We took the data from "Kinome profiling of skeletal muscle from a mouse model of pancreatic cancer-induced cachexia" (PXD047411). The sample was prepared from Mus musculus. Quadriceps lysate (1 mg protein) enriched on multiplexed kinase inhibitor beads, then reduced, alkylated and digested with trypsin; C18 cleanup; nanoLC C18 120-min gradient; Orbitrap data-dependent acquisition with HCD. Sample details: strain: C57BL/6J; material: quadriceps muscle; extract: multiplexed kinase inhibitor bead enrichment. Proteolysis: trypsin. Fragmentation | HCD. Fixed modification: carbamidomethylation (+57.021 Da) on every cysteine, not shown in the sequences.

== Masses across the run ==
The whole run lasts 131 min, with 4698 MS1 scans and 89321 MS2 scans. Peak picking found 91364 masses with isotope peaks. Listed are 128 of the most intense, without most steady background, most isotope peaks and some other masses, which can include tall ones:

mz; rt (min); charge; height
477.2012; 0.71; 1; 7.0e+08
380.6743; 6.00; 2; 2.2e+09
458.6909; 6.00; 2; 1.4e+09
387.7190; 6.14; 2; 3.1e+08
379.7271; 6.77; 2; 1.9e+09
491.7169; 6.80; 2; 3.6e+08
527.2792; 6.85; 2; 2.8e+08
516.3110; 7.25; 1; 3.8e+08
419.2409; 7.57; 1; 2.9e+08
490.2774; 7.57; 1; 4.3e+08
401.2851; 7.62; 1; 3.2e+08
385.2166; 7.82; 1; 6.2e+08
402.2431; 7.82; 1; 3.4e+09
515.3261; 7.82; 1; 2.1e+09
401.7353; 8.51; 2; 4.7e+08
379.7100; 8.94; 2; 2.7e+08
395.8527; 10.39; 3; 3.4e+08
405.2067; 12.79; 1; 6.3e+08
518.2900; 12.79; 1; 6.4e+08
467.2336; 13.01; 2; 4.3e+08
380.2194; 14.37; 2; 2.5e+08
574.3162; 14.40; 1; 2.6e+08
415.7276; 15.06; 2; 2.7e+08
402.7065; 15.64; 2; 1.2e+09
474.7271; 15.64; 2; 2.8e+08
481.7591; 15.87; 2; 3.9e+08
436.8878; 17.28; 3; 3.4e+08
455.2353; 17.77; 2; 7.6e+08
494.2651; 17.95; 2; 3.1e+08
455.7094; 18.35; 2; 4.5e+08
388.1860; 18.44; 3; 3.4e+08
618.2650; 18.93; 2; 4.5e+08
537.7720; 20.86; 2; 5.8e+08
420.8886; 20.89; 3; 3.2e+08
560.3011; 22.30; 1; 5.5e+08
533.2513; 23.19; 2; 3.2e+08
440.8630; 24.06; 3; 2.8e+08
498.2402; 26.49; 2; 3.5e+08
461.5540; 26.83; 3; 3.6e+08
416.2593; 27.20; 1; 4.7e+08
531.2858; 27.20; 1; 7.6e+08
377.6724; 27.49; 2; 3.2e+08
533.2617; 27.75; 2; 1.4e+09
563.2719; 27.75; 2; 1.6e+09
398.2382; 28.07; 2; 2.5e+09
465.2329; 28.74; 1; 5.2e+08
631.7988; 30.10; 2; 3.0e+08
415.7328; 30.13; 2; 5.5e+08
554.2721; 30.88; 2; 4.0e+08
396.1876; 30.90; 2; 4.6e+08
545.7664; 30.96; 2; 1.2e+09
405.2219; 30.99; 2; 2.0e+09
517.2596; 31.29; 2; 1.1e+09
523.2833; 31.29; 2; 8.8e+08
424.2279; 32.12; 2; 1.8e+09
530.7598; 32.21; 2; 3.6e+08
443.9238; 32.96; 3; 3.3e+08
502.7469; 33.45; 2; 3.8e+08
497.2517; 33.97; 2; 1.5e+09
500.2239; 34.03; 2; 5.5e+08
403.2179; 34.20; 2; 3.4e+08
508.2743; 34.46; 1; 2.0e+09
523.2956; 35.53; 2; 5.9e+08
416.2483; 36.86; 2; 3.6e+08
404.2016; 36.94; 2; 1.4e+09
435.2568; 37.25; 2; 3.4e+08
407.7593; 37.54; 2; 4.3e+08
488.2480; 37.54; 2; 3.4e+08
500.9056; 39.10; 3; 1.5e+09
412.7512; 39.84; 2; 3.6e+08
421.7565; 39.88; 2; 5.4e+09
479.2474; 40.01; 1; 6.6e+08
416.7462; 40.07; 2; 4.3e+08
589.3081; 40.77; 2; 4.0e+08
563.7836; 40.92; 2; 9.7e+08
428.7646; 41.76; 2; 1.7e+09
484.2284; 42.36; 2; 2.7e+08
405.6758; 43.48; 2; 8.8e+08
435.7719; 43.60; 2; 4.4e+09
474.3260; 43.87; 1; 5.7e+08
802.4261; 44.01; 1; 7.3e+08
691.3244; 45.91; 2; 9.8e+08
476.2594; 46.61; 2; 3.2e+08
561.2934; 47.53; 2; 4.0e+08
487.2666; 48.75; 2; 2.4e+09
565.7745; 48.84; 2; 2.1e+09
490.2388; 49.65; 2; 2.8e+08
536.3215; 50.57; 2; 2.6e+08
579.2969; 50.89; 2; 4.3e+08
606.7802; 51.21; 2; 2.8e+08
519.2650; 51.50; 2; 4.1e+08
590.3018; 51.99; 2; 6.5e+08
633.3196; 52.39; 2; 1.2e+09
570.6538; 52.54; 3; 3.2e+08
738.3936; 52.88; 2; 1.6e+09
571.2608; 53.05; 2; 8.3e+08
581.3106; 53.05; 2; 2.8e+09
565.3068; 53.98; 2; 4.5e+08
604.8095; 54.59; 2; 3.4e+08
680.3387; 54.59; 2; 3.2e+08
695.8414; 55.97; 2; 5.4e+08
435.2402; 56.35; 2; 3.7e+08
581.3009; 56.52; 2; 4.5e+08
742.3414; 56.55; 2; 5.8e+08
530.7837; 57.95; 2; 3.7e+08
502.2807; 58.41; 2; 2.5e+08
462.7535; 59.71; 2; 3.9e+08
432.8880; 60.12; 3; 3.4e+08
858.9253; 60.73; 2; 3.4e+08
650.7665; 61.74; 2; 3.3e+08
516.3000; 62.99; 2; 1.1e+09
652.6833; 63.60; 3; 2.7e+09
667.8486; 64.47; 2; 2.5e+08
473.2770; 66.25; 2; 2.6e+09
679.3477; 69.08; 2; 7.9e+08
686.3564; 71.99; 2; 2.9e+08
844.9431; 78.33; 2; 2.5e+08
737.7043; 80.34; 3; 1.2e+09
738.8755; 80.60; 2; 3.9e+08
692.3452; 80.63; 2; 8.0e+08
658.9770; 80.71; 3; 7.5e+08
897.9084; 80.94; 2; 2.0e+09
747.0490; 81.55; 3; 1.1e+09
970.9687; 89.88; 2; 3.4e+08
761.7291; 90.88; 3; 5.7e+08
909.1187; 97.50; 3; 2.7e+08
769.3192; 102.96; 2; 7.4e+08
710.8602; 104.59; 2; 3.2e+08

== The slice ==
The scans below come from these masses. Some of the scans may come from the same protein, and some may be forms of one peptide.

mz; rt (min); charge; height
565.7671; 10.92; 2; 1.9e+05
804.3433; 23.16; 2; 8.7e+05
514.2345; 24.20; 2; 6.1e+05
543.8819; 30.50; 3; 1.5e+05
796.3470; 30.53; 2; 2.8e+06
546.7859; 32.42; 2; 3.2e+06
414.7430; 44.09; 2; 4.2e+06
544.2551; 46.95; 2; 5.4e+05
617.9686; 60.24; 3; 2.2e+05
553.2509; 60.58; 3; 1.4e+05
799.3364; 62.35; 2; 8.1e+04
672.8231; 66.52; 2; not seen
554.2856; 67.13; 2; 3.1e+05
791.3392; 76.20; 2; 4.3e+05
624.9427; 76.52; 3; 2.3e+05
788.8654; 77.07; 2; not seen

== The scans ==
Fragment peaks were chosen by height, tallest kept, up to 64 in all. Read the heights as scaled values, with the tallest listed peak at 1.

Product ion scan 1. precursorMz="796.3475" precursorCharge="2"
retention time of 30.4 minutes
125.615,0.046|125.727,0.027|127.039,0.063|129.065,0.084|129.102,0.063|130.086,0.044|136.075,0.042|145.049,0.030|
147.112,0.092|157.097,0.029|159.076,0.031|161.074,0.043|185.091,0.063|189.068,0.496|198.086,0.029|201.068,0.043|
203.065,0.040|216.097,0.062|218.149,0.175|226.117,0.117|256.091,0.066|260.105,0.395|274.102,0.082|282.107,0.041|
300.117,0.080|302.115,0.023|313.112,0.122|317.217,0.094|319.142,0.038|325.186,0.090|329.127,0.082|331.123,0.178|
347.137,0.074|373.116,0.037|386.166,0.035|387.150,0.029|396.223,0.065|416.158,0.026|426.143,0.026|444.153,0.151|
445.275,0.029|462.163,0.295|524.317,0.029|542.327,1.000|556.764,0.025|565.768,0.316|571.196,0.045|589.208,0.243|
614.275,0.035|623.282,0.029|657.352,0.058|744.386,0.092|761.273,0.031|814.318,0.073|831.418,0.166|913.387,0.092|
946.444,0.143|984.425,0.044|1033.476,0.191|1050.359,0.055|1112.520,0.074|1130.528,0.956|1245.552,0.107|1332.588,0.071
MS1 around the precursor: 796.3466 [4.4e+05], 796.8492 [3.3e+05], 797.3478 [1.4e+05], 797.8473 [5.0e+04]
Peak labels: 129.065 = int. GA, 129.102 = y1-H2O+, 130.086 = y1-NH3+, 147.112 = y1+, 157.097 = int. PS-CO, 159.076 = int. AS, 161.074 = a2+, 185.091 = int. PS, 189.068 = b2+, 198.086 = int. GAS-H2O, 203.065 = int. SD, 216.097 = int. GAS, 218.149 = y2+, 226.117 = int. PQ, 256.091 = int. ASD-H2O, 260.105 = b3+, 274.102 = int. ASD, 282.107 = int. SDP-H2O, 300.117 = int. SDP, 317.217 = y3+, 319.142 = a4+, 325.186 = int. PQV, 329.127 = b4-H2O+, 331.123 = int. GASD, 347.137 = b4+, 387.150 = int. SDPS, 396.223 = int. PQVA, 444.153 = b5-H2O+, 445.275 = y4+, 462.163 = b5+, 542.327 = y5+, 556.764 = y11-H2O++, 565.768 = y11++, 589.208 = int. PSDSSD, 614.275 = y12-H2O++, 623.282 = y12++, 657.352 = y6+, 744.386 = y7+, 761.273 = b8+, 831.418 = y8+, 946.444 = y9+, 1033.476 = y10+, 1050.359 = b11+, 1112.520 = y11-H2O+, 1130.528 = y11+, 1245.552 = y12+, 1332.588 = y13+
Plausible peptides: {"MGASDPSDSSDPQVAK": "99%"}

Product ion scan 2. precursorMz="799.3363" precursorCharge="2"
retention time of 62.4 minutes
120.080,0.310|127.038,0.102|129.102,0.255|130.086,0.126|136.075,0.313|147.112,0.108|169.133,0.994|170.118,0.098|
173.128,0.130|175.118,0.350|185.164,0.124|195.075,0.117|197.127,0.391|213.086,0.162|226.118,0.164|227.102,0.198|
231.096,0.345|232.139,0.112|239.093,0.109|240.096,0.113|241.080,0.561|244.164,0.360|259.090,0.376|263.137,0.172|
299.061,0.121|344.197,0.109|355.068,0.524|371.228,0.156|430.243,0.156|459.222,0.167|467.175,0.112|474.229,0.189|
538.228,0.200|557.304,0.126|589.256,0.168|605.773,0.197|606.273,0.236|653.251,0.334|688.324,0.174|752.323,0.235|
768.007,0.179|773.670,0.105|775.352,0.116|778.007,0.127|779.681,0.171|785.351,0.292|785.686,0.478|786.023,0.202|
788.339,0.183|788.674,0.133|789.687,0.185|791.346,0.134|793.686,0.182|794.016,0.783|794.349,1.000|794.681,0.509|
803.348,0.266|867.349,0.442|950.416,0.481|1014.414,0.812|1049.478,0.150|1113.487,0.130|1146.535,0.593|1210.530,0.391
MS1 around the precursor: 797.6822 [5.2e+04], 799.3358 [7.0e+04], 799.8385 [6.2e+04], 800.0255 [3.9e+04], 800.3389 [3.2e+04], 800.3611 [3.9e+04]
Peak labels: 120.080 = Imm-F, 175.118 = y1+, 231.096 = a2+, 241.080 = b2-H2O+, 259.090 = b2+, 344.197 = int. PVF, 459.222 = int. PVFD, 467.175 = b4-H2O+, 474.229 = y4-CH4SO+, 538.228 = y4+, 589.256 = y5-CH4SO+, 605.773 = y10++, 606.273 = y10++ 13C, 653.251 = y5+, 688.324 = y6-CH4SO+, 752.323 = y6+, 803.348 = y7-CH4SO+, 867.349 = y7+, 950.416 = y8-CH4SO+, 1014.414 = y8+, 1113.487 = y9+, 1146.535 = y10-CH4SO+, 1210.530 = y10+
Plausible peptides: {"EEEPVFDVDSEM[+15.9949]R": "99%"}

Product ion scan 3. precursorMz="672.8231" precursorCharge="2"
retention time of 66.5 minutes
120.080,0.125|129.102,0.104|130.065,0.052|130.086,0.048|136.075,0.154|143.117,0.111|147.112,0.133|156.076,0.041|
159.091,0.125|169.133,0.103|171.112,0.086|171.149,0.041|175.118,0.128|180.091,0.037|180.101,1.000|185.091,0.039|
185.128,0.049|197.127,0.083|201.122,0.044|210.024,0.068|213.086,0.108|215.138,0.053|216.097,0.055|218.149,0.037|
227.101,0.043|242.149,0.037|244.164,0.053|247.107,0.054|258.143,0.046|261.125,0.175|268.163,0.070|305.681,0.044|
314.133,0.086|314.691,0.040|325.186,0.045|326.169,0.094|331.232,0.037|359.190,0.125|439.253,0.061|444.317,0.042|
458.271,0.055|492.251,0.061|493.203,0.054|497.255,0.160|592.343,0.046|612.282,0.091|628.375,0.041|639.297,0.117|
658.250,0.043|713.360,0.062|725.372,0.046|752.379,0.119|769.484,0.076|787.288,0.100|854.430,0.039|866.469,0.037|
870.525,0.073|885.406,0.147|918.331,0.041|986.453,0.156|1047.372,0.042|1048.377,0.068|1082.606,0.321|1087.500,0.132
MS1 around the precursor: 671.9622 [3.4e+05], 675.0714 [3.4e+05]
Peak labels: 120.080 = Imm-F, 136.075 = Imm-Y, 175.118 = y1+, 258.143 = b3+, 359.190 = b4+, 713.360 = y5+, 885.406 = y7+, 986.453 = y8+, 1087.500 = y9+
Plausible peptides: {"SGLTTGDEYVFR": "85%", "another sequence or form": "15%"}

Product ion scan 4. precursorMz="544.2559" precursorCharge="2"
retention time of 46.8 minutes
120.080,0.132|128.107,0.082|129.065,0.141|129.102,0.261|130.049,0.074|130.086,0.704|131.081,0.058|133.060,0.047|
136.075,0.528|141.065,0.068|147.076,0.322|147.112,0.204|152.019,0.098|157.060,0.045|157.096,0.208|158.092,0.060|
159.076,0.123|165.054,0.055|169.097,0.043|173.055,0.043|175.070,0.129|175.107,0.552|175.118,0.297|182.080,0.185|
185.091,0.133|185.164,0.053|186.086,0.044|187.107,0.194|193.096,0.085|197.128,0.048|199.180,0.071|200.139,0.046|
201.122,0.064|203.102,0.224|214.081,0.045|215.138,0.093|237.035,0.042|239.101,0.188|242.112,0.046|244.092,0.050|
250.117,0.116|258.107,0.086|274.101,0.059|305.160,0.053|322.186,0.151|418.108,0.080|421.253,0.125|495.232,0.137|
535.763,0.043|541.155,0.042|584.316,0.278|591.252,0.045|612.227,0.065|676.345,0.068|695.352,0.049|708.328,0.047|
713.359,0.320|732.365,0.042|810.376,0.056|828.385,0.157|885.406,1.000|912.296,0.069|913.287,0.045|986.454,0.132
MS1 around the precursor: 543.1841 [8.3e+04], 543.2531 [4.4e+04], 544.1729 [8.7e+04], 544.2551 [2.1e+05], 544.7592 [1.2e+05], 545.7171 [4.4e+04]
Compared with scan 3, this peptide measures about 257.13 Da lighter. Recurring here: scan 3's y1+, y5+, y7+ and y8+.
Peak labels: 120.080 = Imm-F, 131.081 = int. TG-CO, 136.075 = Imm-Y, 141.065 = int. TG-H2O, 158.092 = y1-NH3+, 159.076 = int. TG, 173.055 = int. GD, 175.107 = a2+, 175.118 = y1+, 185.091 = b2-H2O+, 203.102 = b2+, 242.112 = b3-H2O+, 274.101 = int. TGD, 305.160 = y2-NH3+, 322.186 = y2+, 421.253 = y3+, 584.316 = y4+, 695.352 = y5-H2O+, 713.359 = y5+, 810.376 = y6-H2O+, 828.385 = y6+, 885.406 = y7+, 986.454 = y8+
Plausible peptides: {"TTGDEYVFR": "99%"}

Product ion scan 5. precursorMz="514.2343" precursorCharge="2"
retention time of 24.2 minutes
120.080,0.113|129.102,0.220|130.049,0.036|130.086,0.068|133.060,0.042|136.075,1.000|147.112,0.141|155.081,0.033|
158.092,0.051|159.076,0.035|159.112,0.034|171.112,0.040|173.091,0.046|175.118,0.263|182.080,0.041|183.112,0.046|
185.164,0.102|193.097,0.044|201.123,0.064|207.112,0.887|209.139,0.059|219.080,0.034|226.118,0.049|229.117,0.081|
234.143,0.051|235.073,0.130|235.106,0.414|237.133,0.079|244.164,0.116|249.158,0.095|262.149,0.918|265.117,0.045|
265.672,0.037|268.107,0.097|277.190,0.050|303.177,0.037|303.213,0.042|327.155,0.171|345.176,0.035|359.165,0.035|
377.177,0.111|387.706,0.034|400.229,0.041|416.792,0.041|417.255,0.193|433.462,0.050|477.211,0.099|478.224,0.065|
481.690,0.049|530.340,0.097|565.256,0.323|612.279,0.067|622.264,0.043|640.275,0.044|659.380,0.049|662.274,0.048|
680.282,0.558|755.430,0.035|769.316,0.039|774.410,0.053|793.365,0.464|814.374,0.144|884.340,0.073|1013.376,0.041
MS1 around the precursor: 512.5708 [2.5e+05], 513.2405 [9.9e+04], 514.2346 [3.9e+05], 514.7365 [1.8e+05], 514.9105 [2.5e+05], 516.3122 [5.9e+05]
Peak labels: 136.075 = Imm-Y, 158.092 = y1-NH3+, 175.118 = y1+, 201.123 = int. ID-CO, 207.112 = a2+, 229.117 = int. ID, 235.106 = b2+, 262.149 = y2+, 359.165 = y3-H2O+, 377.177 = y3+, 478.224 = y4+, 565.256 = y5+, 662.274 = y6-H2O+, 680.282 = y6+, 793.365 = y7+
Plausible peptides: {"AYIDSTDSR": "99%"}

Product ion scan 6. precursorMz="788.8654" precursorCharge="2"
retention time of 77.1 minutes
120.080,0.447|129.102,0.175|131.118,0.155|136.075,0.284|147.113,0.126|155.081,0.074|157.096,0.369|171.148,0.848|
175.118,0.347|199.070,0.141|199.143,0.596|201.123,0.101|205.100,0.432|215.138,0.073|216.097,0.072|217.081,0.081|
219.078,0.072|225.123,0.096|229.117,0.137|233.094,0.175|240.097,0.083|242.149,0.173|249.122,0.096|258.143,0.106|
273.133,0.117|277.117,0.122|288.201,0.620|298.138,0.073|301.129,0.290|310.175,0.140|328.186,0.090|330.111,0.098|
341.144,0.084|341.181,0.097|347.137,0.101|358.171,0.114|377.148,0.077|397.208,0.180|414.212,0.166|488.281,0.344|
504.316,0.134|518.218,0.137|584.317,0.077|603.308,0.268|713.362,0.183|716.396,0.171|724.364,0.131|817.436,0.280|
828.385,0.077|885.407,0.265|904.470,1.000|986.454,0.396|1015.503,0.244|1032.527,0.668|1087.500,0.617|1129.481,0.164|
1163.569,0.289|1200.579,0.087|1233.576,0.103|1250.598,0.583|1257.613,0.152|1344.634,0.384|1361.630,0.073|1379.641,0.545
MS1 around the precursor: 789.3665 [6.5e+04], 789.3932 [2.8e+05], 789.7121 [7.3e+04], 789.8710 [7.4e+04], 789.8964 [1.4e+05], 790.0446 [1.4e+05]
Against scan 3, this peptide measures about 232.08 Da heavier. Recurring here: scan 3's y1+, y5+, y7+, y8+ and y9+.
Peak labels: 120.080 = Imm-F, 136.075 = Imm-Y, 175.118 = y1+, 205.100 = a2+, 233.094 = b2+, 258.143 = int. SGL, 377.148 = b4+, 584.317 = y4+, 713.362 = y5+, 828.385 = y6+, 885.407 = y7+, 986.454 = y8+, 1087.500 = y9+, 1200.579 = y10+, 1257.613 = y11+, 1344.634 = y12+
Plausible peptides: {"TMSGLTTGDEYVFR": "99%"}

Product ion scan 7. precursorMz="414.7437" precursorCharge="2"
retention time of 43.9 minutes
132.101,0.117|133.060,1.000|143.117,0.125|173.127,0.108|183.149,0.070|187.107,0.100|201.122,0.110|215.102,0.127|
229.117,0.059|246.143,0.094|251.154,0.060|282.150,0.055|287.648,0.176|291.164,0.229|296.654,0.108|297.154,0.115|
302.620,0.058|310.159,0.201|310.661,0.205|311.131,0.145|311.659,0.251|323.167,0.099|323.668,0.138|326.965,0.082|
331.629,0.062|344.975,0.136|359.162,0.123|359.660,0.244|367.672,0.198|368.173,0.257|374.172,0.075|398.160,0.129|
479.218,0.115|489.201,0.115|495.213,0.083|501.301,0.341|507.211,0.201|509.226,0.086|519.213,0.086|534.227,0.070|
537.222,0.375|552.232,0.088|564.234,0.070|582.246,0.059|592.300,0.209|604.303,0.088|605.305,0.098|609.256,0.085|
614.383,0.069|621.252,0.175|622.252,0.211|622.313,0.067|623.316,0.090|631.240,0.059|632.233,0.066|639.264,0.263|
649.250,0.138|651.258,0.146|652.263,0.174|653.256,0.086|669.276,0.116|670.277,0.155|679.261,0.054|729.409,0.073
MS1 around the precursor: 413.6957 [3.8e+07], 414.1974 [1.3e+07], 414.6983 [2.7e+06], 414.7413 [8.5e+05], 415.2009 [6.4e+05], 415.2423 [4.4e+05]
Peak labels: 187.107 = a2+, 215.102 = b2+, 251.154 = y5++, 291.164 = y3+, 501.301 = y5+, 614.383 = y6+, 729.409 = y7+
Plausible peptides: {"VDIPISGK": "65%", "another sequence or form": "35%"}

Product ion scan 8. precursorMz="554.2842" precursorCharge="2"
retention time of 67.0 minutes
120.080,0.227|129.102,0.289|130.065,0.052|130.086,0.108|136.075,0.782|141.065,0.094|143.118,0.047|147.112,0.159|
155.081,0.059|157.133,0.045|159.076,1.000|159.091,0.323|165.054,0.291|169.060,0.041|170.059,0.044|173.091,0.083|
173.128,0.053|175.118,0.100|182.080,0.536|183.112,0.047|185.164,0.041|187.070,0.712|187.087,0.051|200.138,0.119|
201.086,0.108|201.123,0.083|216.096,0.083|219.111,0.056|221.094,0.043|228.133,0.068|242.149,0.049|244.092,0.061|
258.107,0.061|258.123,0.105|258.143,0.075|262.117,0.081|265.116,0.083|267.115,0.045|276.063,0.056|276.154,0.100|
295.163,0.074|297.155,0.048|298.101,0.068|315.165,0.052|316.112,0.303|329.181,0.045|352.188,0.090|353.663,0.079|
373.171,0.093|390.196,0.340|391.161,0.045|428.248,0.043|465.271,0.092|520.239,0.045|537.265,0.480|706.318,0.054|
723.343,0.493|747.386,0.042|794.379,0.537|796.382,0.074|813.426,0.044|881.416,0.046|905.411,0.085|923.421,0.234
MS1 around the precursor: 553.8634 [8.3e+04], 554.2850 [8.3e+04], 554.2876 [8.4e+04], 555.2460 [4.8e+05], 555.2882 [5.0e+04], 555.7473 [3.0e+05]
Peak labels: 136.075 = Imm-Y, 173.128 = a2+, 182.080 = y1+, 183.112 = b2-H2O+, 201.123 = b2+, 295.163 = y2+, 297.155 = b3-H2O+, 315.165 = b3+, 428.248 = b4+, 796.382 = b8-NH3+
Plausible peptides: {"VTNLQEGAIY": "80%", "another sequence or form": "20%"}

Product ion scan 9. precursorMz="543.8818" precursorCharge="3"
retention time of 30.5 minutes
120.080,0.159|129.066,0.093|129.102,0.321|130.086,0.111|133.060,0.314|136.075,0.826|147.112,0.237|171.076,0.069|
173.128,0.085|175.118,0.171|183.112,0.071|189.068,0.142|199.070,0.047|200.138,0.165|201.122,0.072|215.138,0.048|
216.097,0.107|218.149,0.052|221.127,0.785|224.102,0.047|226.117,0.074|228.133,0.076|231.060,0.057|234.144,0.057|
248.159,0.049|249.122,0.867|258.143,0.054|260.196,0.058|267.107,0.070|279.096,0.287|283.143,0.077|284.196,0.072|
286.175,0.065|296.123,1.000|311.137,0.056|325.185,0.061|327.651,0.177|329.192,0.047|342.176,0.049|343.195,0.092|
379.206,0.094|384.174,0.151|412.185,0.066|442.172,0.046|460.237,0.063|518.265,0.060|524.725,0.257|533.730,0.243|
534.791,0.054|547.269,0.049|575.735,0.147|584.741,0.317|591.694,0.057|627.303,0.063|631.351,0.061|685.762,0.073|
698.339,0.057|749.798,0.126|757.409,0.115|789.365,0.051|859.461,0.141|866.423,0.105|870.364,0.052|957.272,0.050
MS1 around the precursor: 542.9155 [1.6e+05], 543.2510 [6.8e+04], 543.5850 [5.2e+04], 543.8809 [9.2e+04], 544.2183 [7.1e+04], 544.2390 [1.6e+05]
Peak labels: 129.102 = y1-H2O+, 130.086 = y1-NH3+, 147.112 = y1+, 189.068 = b2+, 200.138 = y2-H2O+, 201.122 = y2-NH3+, 218.149 = y2+, 575.735 = y11-H2O++, 584.741 = y11++, 749.798 = y15++
Plausible peptides: {"MGASDPSDSSDPQVAK plus a calcium ion in place of two protons (+37.947 Da), site not determined": "40%", "another sequence or form": "60%"}

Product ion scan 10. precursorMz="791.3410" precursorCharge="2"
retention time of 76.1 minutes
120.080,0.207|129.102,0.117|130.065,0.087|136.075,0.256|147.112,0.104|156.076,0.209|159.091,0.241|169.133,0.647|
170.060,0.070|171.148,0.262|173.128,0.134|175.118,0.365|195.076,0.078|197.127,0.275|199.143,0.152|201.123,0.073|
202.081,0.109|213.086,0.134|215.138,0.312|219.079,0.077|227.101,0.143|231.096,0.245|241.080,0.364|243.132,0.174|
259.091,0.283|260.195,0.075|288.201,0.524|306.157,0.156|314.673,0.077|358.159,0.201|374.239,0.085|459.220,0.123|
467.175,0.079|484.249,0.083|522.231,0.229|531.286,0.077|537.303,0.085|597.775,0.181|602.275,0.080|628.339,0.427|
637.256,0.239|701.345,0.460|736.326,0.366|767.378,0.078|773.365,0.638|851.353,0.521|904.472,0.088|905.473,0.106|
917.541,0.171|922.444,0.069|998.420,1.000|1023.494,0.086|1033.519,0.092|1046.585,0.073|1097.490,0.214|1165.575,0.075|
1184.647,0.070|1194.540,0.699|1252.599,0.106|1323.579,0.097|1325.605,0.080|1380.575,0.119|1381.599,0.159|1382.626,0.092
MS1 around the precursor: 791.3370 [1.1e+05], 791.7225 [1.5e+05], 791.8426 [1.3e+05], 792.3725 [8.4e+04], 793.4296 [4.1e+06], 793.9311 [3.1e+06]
Compared with scan 2, the neutral mass is about 15.99 Da lighter. Shared peaks include scan 2's b2+ and y1+. Moved by the same mass: scan 2's y4+ to 522.231, y5+ to 637.256, y6+ to 736.326, y7+ to 851.353, y8+ to 998.420.
Peak labels: 120.080 = Imm-F, 175.118 = y1+, 231.096 = a2+, 241.080 = b2-H2O+, 259.091 = b2+, 306.157 = y2+, 459.220 = int. PVFD, 467.175 = b4-H2O+, 522.231 = y4+, 597.775 = y10++, 637.256 = y5+, 736.326 = y6+, 851.353 = y7+, 998.420 = y8+, 1097.490 = y9+, 1194.540 = y10+, 1323.579 = y11+
Plausible peptides: {"EEEPVFDVDSEMR": "99%"}
Probably mixed in: IEDMAMM[+15.9949]THLHEPAVLYNLK/3 at m/z 791.39, with 147.112 = y1+, 243.132 = b2+, 260.195 = y2+, 358.159 = b3+, 374.239 = y3+, 537.303 = y4+, 917.541 = y8+, 1046.585 = y9+

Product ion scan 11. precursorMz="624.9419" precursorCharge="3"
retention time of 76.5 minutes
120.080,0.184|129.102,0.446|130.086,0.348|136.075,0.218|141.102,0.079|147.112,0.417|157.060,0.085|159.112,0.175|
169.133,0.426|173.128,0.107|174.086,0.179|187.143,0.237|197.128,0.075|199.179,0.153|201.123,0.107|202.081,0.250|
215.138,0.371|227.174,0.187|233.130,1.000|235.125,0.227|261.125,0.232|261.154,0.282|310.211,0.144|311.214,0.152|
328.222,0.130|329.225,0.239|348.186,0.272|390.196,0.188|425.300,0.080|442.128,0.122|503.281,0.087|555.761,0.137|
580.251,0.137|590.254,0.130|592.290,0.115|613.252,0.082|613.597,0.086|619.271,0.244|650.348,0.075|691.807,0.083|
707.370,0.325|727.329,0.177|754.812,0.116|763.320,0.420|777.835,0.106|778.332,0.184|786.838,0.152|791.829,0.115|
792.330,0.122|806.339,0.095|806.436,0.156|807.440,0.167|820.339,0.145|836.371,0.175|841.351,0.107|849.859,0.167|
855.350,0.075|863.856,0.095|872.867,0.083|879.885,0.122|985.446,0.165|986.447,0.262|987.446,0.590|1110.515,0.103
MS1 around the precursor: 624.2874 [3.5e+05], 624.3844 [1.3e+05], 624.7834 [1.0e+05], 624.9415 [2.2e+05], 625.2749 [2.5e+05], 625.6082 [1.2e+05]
Peak labels: 120.080 = Imm-F, 129.102 = y1-H2O+, 130.086 = y1-NH3+, 147.112 = y1+, 174.086 = a2+, 202.081 = b2+, 348.186 = y4+, 619.271 = parent-NH3+++, 777.835 = y14-H2O++, 778.332 = y14-NH3++, 786.838 = y14++, 836.371 = y15++, 879.885 = y16++
Plausible peptides: {"NSVNLSWQQPAFDGGSK with a calcium ion in place of two protons (+37.947 Da); the site is not settled": "40%", "another sequence or form": "60%"}

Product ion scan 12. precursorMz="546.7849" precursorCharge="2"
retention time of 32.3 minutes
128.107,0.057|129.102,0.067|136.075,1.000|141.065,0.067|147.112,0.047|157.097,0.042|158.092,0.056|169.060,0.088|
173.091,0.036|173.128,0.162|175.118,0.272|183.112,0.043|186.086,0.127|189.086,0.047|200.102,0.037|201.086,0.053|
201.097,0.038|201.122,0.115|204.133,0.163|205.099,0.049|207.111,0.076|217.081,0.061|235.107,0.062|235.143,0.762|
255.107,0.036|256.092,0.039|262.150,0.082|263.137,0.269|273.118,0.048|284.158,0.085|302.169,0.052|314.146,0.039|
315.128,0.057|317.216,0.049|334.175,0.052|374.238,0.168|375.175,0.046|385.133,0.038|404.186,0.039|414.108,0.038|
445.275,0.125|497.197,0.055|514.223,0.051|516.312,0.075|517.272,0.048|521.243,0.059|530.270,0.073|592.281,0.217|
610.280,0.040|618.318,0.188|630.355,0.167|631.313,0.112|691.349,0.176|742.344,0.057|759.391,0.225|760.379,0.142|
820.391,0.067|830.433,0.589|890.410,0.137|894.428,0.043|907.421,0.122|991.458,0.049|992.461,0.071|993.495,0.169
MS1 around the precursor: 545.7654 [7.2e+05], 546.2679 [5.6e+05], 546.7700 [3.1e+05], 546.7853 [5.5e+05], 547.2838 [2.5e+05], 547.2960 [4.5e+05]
Peak labels: 129.102 = y1-H2O+, 136.075 = Imm-Y, 147.112 = y1+, 158.092 = int. NA-CO, 173.091 = int. AE-CO, 186.086 = int. NA, 200.102 = int. AAG, 201.086 = int. AE, 204.133 = y2+, 207.111 = int. YA-CO, 235.107 = int. YA, 235.143 = a2+, 263.137 = b2+, 314.146 = int. NAAG, 315.128 = int. AEN, 317.216 = y3+, 334.175 = b3+, 374.238 = y4+, 445.275 = y5+, 516.312 = y6+, 630.355 = y7+, 759.391 = y8+, 830.433 = y9+, 993.495 = y10+
Plausible peptides: {"VYAENAAGIGK": "99%"}

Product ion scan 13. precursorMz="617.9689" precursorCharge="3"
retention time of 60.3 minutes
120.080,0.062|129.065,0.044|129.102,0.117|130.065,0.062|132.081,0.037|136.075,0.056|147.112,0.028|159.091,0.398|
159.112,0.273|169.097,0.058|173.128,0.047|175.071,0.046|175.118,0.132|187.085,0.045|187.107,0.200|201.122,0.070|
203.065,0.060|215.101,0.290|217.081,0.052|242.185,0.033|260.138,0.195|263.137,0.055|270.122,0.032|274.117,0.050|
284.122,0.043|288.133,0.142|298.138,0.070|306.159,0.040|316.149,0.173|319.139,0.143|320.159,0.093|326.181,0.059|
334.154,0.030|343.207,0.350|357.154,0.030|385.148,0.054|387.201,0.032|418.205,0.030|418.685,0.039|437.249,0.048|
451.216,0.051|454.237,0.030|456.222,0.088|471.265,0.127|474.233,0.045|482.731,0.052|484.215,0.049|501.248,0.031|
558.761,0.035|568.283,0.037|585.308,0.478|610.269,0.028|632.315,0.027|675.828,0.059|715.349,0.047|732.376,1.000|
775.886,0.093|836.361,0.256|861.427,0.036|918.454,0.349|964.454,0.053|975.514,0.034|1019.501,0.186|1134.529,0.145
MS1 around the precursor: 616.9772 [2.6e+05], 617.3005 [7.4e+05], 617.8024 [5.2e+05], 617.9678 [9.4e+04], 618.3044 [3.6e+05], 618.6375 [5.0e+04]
Peak labels: 159.091 = Imm-W, 175.071 = a2+, 175.118 = y1+, 203.065 = b2+, 284.122 = b3-H2O+, 387.201 = int. LSW, 418.685 = y8++, 474.233 = int. SLSW, 482.731 = y9++, 610.269 = y6+, 632.315 = y11++, 675.828 = y12++, 732.376 = y13++, 775.886 = y14++, 836.361 = y8+, 964.454 = y9+
Plausible peptides: {"DSVSLSWLKPEHD[-18.0106]GGSR": "60%", "DSVSLSWLKPEHDGGS[-18.0106]R": "20%", "another sequence or form": "20%"}

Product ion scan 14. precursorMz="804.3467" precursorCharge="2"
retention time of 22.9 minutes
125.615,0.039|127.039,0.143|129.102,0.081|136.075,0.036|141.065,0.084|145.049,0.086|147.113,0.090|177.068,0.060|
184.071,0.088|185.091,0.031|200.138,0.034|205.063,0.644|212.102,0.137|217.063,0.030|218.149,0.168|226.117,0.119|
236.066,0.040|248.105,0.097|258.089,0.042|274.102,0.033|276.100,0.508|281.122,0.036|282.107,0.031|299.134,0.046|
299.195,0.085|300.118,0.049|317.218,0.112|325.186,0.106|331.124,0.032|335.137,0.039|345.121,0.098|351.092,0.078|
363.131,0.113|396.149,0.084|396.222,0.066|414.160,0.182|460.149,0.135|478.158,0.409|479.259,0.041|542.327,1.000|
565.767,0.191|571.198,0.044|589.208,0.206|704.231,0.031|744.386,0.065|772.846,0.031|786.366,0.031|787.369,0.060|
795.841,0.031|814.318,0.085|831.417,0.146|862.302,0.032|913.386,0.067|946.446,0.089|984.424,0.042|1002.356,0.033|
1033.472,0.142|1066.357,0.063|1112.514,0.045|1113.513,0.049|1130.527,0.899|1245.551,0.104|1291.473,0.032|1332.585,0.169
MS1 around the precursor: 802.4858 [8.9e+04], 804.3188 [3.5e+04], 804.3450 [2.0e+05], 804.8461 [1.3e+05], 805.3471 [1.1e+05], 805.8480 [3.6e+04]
Against scan 1, the neutral mass is about 16.00 Da heavier. The peaks in common include that scan's y7+, y8+, y9+, y10+, y11+, y11++, y12+ and y13+. Shifted by that mass: that scan's b2+ to 205.063, b3+ to 276.100, b4+ to 363.131, b5+ to 478.158, b11+ to 1066.357.
Peak labels: 129.102 = y1-H2O+, 141.065 = b2-CH4SO+, 147.113 = y1+, 177.068 = a2+, 185.091 = int. PS, 200.138 = y2-H2O+, 205.063 = b2+, 212.102 = b3-CH4SO+, 218.149 = y2+, 226.117 = int. PQ, 248.105 = a3+, 258.089 = b3-H2O+, 274.102 = int. ASD, 276.100 = b3+, 282.107 = int. SDP-H2O, 299.134 = b4-CH4SO+, 300.118 = int. SDP, 317.218 = y3+, 325.186 = int. PQV, 331.124 = int. GASD, 335.137 = a4+, 345.121 = b4-H2O+, 363.131 = b4+, 396.222 = int. PQVA, 414.160 = b5-CH4SO+, 460.149 = b5-H2O+, 478.158 = b5+, 542.327 = y5+, 565.767 = y11++, 589.208 = int. PSDSSD, 744.386 = y7+, 831.417 = y8+, 946.446 = y9+, 1002.356 = b11-CH4SO+, 1033.472 = y10+, 1066.357 = b11+, 1112.514 = y11-H2O+, 1113.513 = y11-H2O+ 13C, 1130.527 = y11+, 1245.551 = y12+, 1291.473 = b13+, 1332.585 = y13+
Plausible peptides: {"M[+15.9949]GASDPSDSSDPQVAK": "99%"}

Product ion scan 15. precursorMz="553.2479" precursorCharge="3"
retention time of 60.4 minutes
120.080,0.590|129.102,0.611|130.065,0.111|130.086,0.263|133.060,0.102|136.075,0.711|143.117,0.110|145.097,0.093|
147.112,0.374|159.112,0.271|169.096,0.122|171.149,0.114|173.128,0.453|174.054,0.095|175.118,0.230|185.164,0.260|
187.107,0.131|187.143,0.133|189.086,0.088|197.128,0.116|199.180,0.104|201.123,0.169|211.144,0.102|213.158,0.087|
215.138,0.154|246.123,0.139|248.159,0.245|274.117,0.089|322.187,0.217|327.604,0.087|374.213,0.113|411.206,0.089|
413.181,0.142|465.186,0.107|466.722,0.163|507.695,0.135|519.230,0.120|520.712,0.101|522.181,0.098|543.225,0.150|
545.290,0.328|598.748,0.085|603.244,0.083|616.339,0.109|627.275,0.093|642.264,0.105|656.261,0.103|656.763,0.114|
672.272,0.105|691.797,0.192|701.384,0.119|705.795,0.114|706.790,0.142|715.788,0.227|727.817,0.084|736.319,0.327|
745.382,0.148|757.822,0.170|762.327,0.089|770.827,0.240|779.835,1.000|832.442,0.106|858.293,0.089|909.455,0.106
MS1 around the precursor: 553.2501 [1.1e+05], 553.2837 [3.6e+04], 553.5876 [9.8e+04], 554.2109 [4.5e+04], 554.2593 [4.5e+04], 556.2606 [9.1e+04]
Peak labels: 120.080 = Imm-F, 129.102 = y1-H2O+, 130.086 = y1-NH3+, 147.112 = y1+, 159.112 = a2+, 169.096 = b2-H2O+, 187.107 = b2+, 248.159 = y2+, 545.290 = y5+, 701.384 = y7+, 736.319 = y14++, 770.827 = y15-H2O++, 779.835 = y15++, 858.293 = b8+
Plausible peptides: {"VSGENEFGVGVPAETK, carrying a calcium ion in place of two protons (+37.947 Da) at an undetermined site": "40%", "another sequence or form": "60%"}

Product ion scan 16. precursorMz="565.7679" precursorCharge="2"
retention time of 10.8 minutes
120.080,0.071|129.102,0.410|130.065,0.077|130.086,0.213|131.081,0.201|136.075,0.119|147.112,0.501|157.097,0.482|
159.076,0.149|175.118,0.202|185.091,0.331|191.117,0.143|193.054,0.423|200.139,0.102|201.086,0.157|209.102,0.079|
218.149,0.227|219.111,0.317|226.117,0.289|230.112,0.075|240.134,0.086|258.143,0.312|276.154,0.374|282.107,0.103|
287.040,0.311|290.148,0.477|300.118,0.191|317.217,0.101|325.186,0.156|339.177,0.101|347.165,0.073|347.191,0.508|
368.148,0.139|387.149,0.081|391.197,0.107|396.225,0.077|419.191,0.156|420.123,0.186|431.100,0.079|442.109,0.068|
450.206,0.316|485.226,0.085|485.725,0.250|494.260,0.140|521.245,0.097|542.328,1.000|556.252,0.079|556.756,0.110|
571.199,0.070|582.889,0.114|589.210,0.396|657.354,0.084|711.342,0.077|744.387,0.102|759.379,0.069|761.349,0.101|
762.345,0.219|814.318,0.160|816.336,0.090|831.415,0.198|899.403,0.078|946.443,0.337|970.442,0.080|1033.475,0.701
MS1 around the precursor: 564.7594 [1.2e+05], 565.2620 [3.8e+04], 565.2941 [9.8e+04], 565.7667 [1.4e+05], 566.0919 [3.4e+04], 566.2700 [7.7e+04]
Compared with scan 1, the neutral mass is about 461.16 Da lighter. Shared peaks include scan 1's y2+, y3+, y5+, y6+, y7+, y8+, y9+ and y10+. Moved by the same mass: that scan's b8+ to 300.118 (b3+ here), b11+ to 589.210 (b6+ here).
Peak labels: 129.102 = y1-H2O+, 130.086 = y1-NH3+, 147.112 = y1+, 157.097 = a2+, 185.091 = b2+, 200.139 = y2-H2O+, 218.149 = y2+, 226.117 = int. PQ, 282.107 = b3-H2O+, 300.118 = b3+, 317.217 = y3+, 325.186 = int. PQV, 387.149 = b4+, 396.225 = int. PQVA, 542.328 = y5+, 571.199 = b6-H2O+, 589.210 = b6+, 657.354 = y6+, 744.387 = y7+, 814.318 = b8+, 831.415 = y8+, 946.443 = y9+, 1033.475 = y10+
Plausible peptides: {"PSDSSDPQVAK": "99%"}

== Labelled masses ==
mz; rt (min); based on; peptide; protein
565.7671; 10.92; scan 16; PSDSSDPQVAK; Ttn
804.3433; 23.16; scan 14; M[+15.9949]GASDPSDSSDPQVAK; Ttn
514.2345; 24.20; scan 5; AYIDSTDSR; Ttn
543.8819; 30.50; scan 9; MGASDPSDSSDPQVAK plus a calcium ion in place of two protons (+37.947 Da), site not determined (only a guess); Ttn, if the peptide is right
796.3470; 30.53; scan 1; MGASDPSDSSDPQVAK; Ttn
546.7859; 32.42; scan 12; VYAENAAGIGK; Ttn
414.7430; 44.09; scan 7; VDIPISGK (uncertain); Ttn, if the peptide is right
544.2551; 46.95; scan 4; TTGDEYVFR; Ttn
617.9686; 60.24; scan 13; DSVSLSWLKPEHD[-18.0106]GGSR (uncertain); Ttn, if the peptide is right
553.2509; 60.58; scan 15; VSGENEFGVGVPAETK with a calcium ion in place of two protons (+37.947 Da) (unlocalised) (only a guess); Ttn, if the peptide is right
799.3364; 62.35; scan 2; EEEPVFDVDSEM[+15.9949]R; Ttn
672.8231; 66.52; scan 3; SGLTTGDEYVFR; Ttn
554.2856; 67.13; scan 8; VTNLQEGAIY (uncertain); Ttn, if the peptide is right
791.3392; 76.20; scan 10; EEEPVFDVDSEMR; Ttn
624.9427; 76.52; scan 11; NSVNLSWQQPAFDGGSK with a calcium ion in place of two protons (+37.947 Da) (unlocalised) (only a guess); Ttn, if the peptide is right
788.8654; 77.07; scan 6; TMSGLTTGDEYVFR; Ttn

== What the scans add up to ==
- Scans 1, 2, 3, 4, 5, 6, 10, 12, 14 and 16: 8 peptides of Titin (Ttn, A2ASS6). These scans cover residues 27932-27945, 27952-27967, 27970-27982, 28020-28028 and 28533-28543 of its 35213 residues. Scans 7, 8, 9, 11, 13 and 15 may belong here too.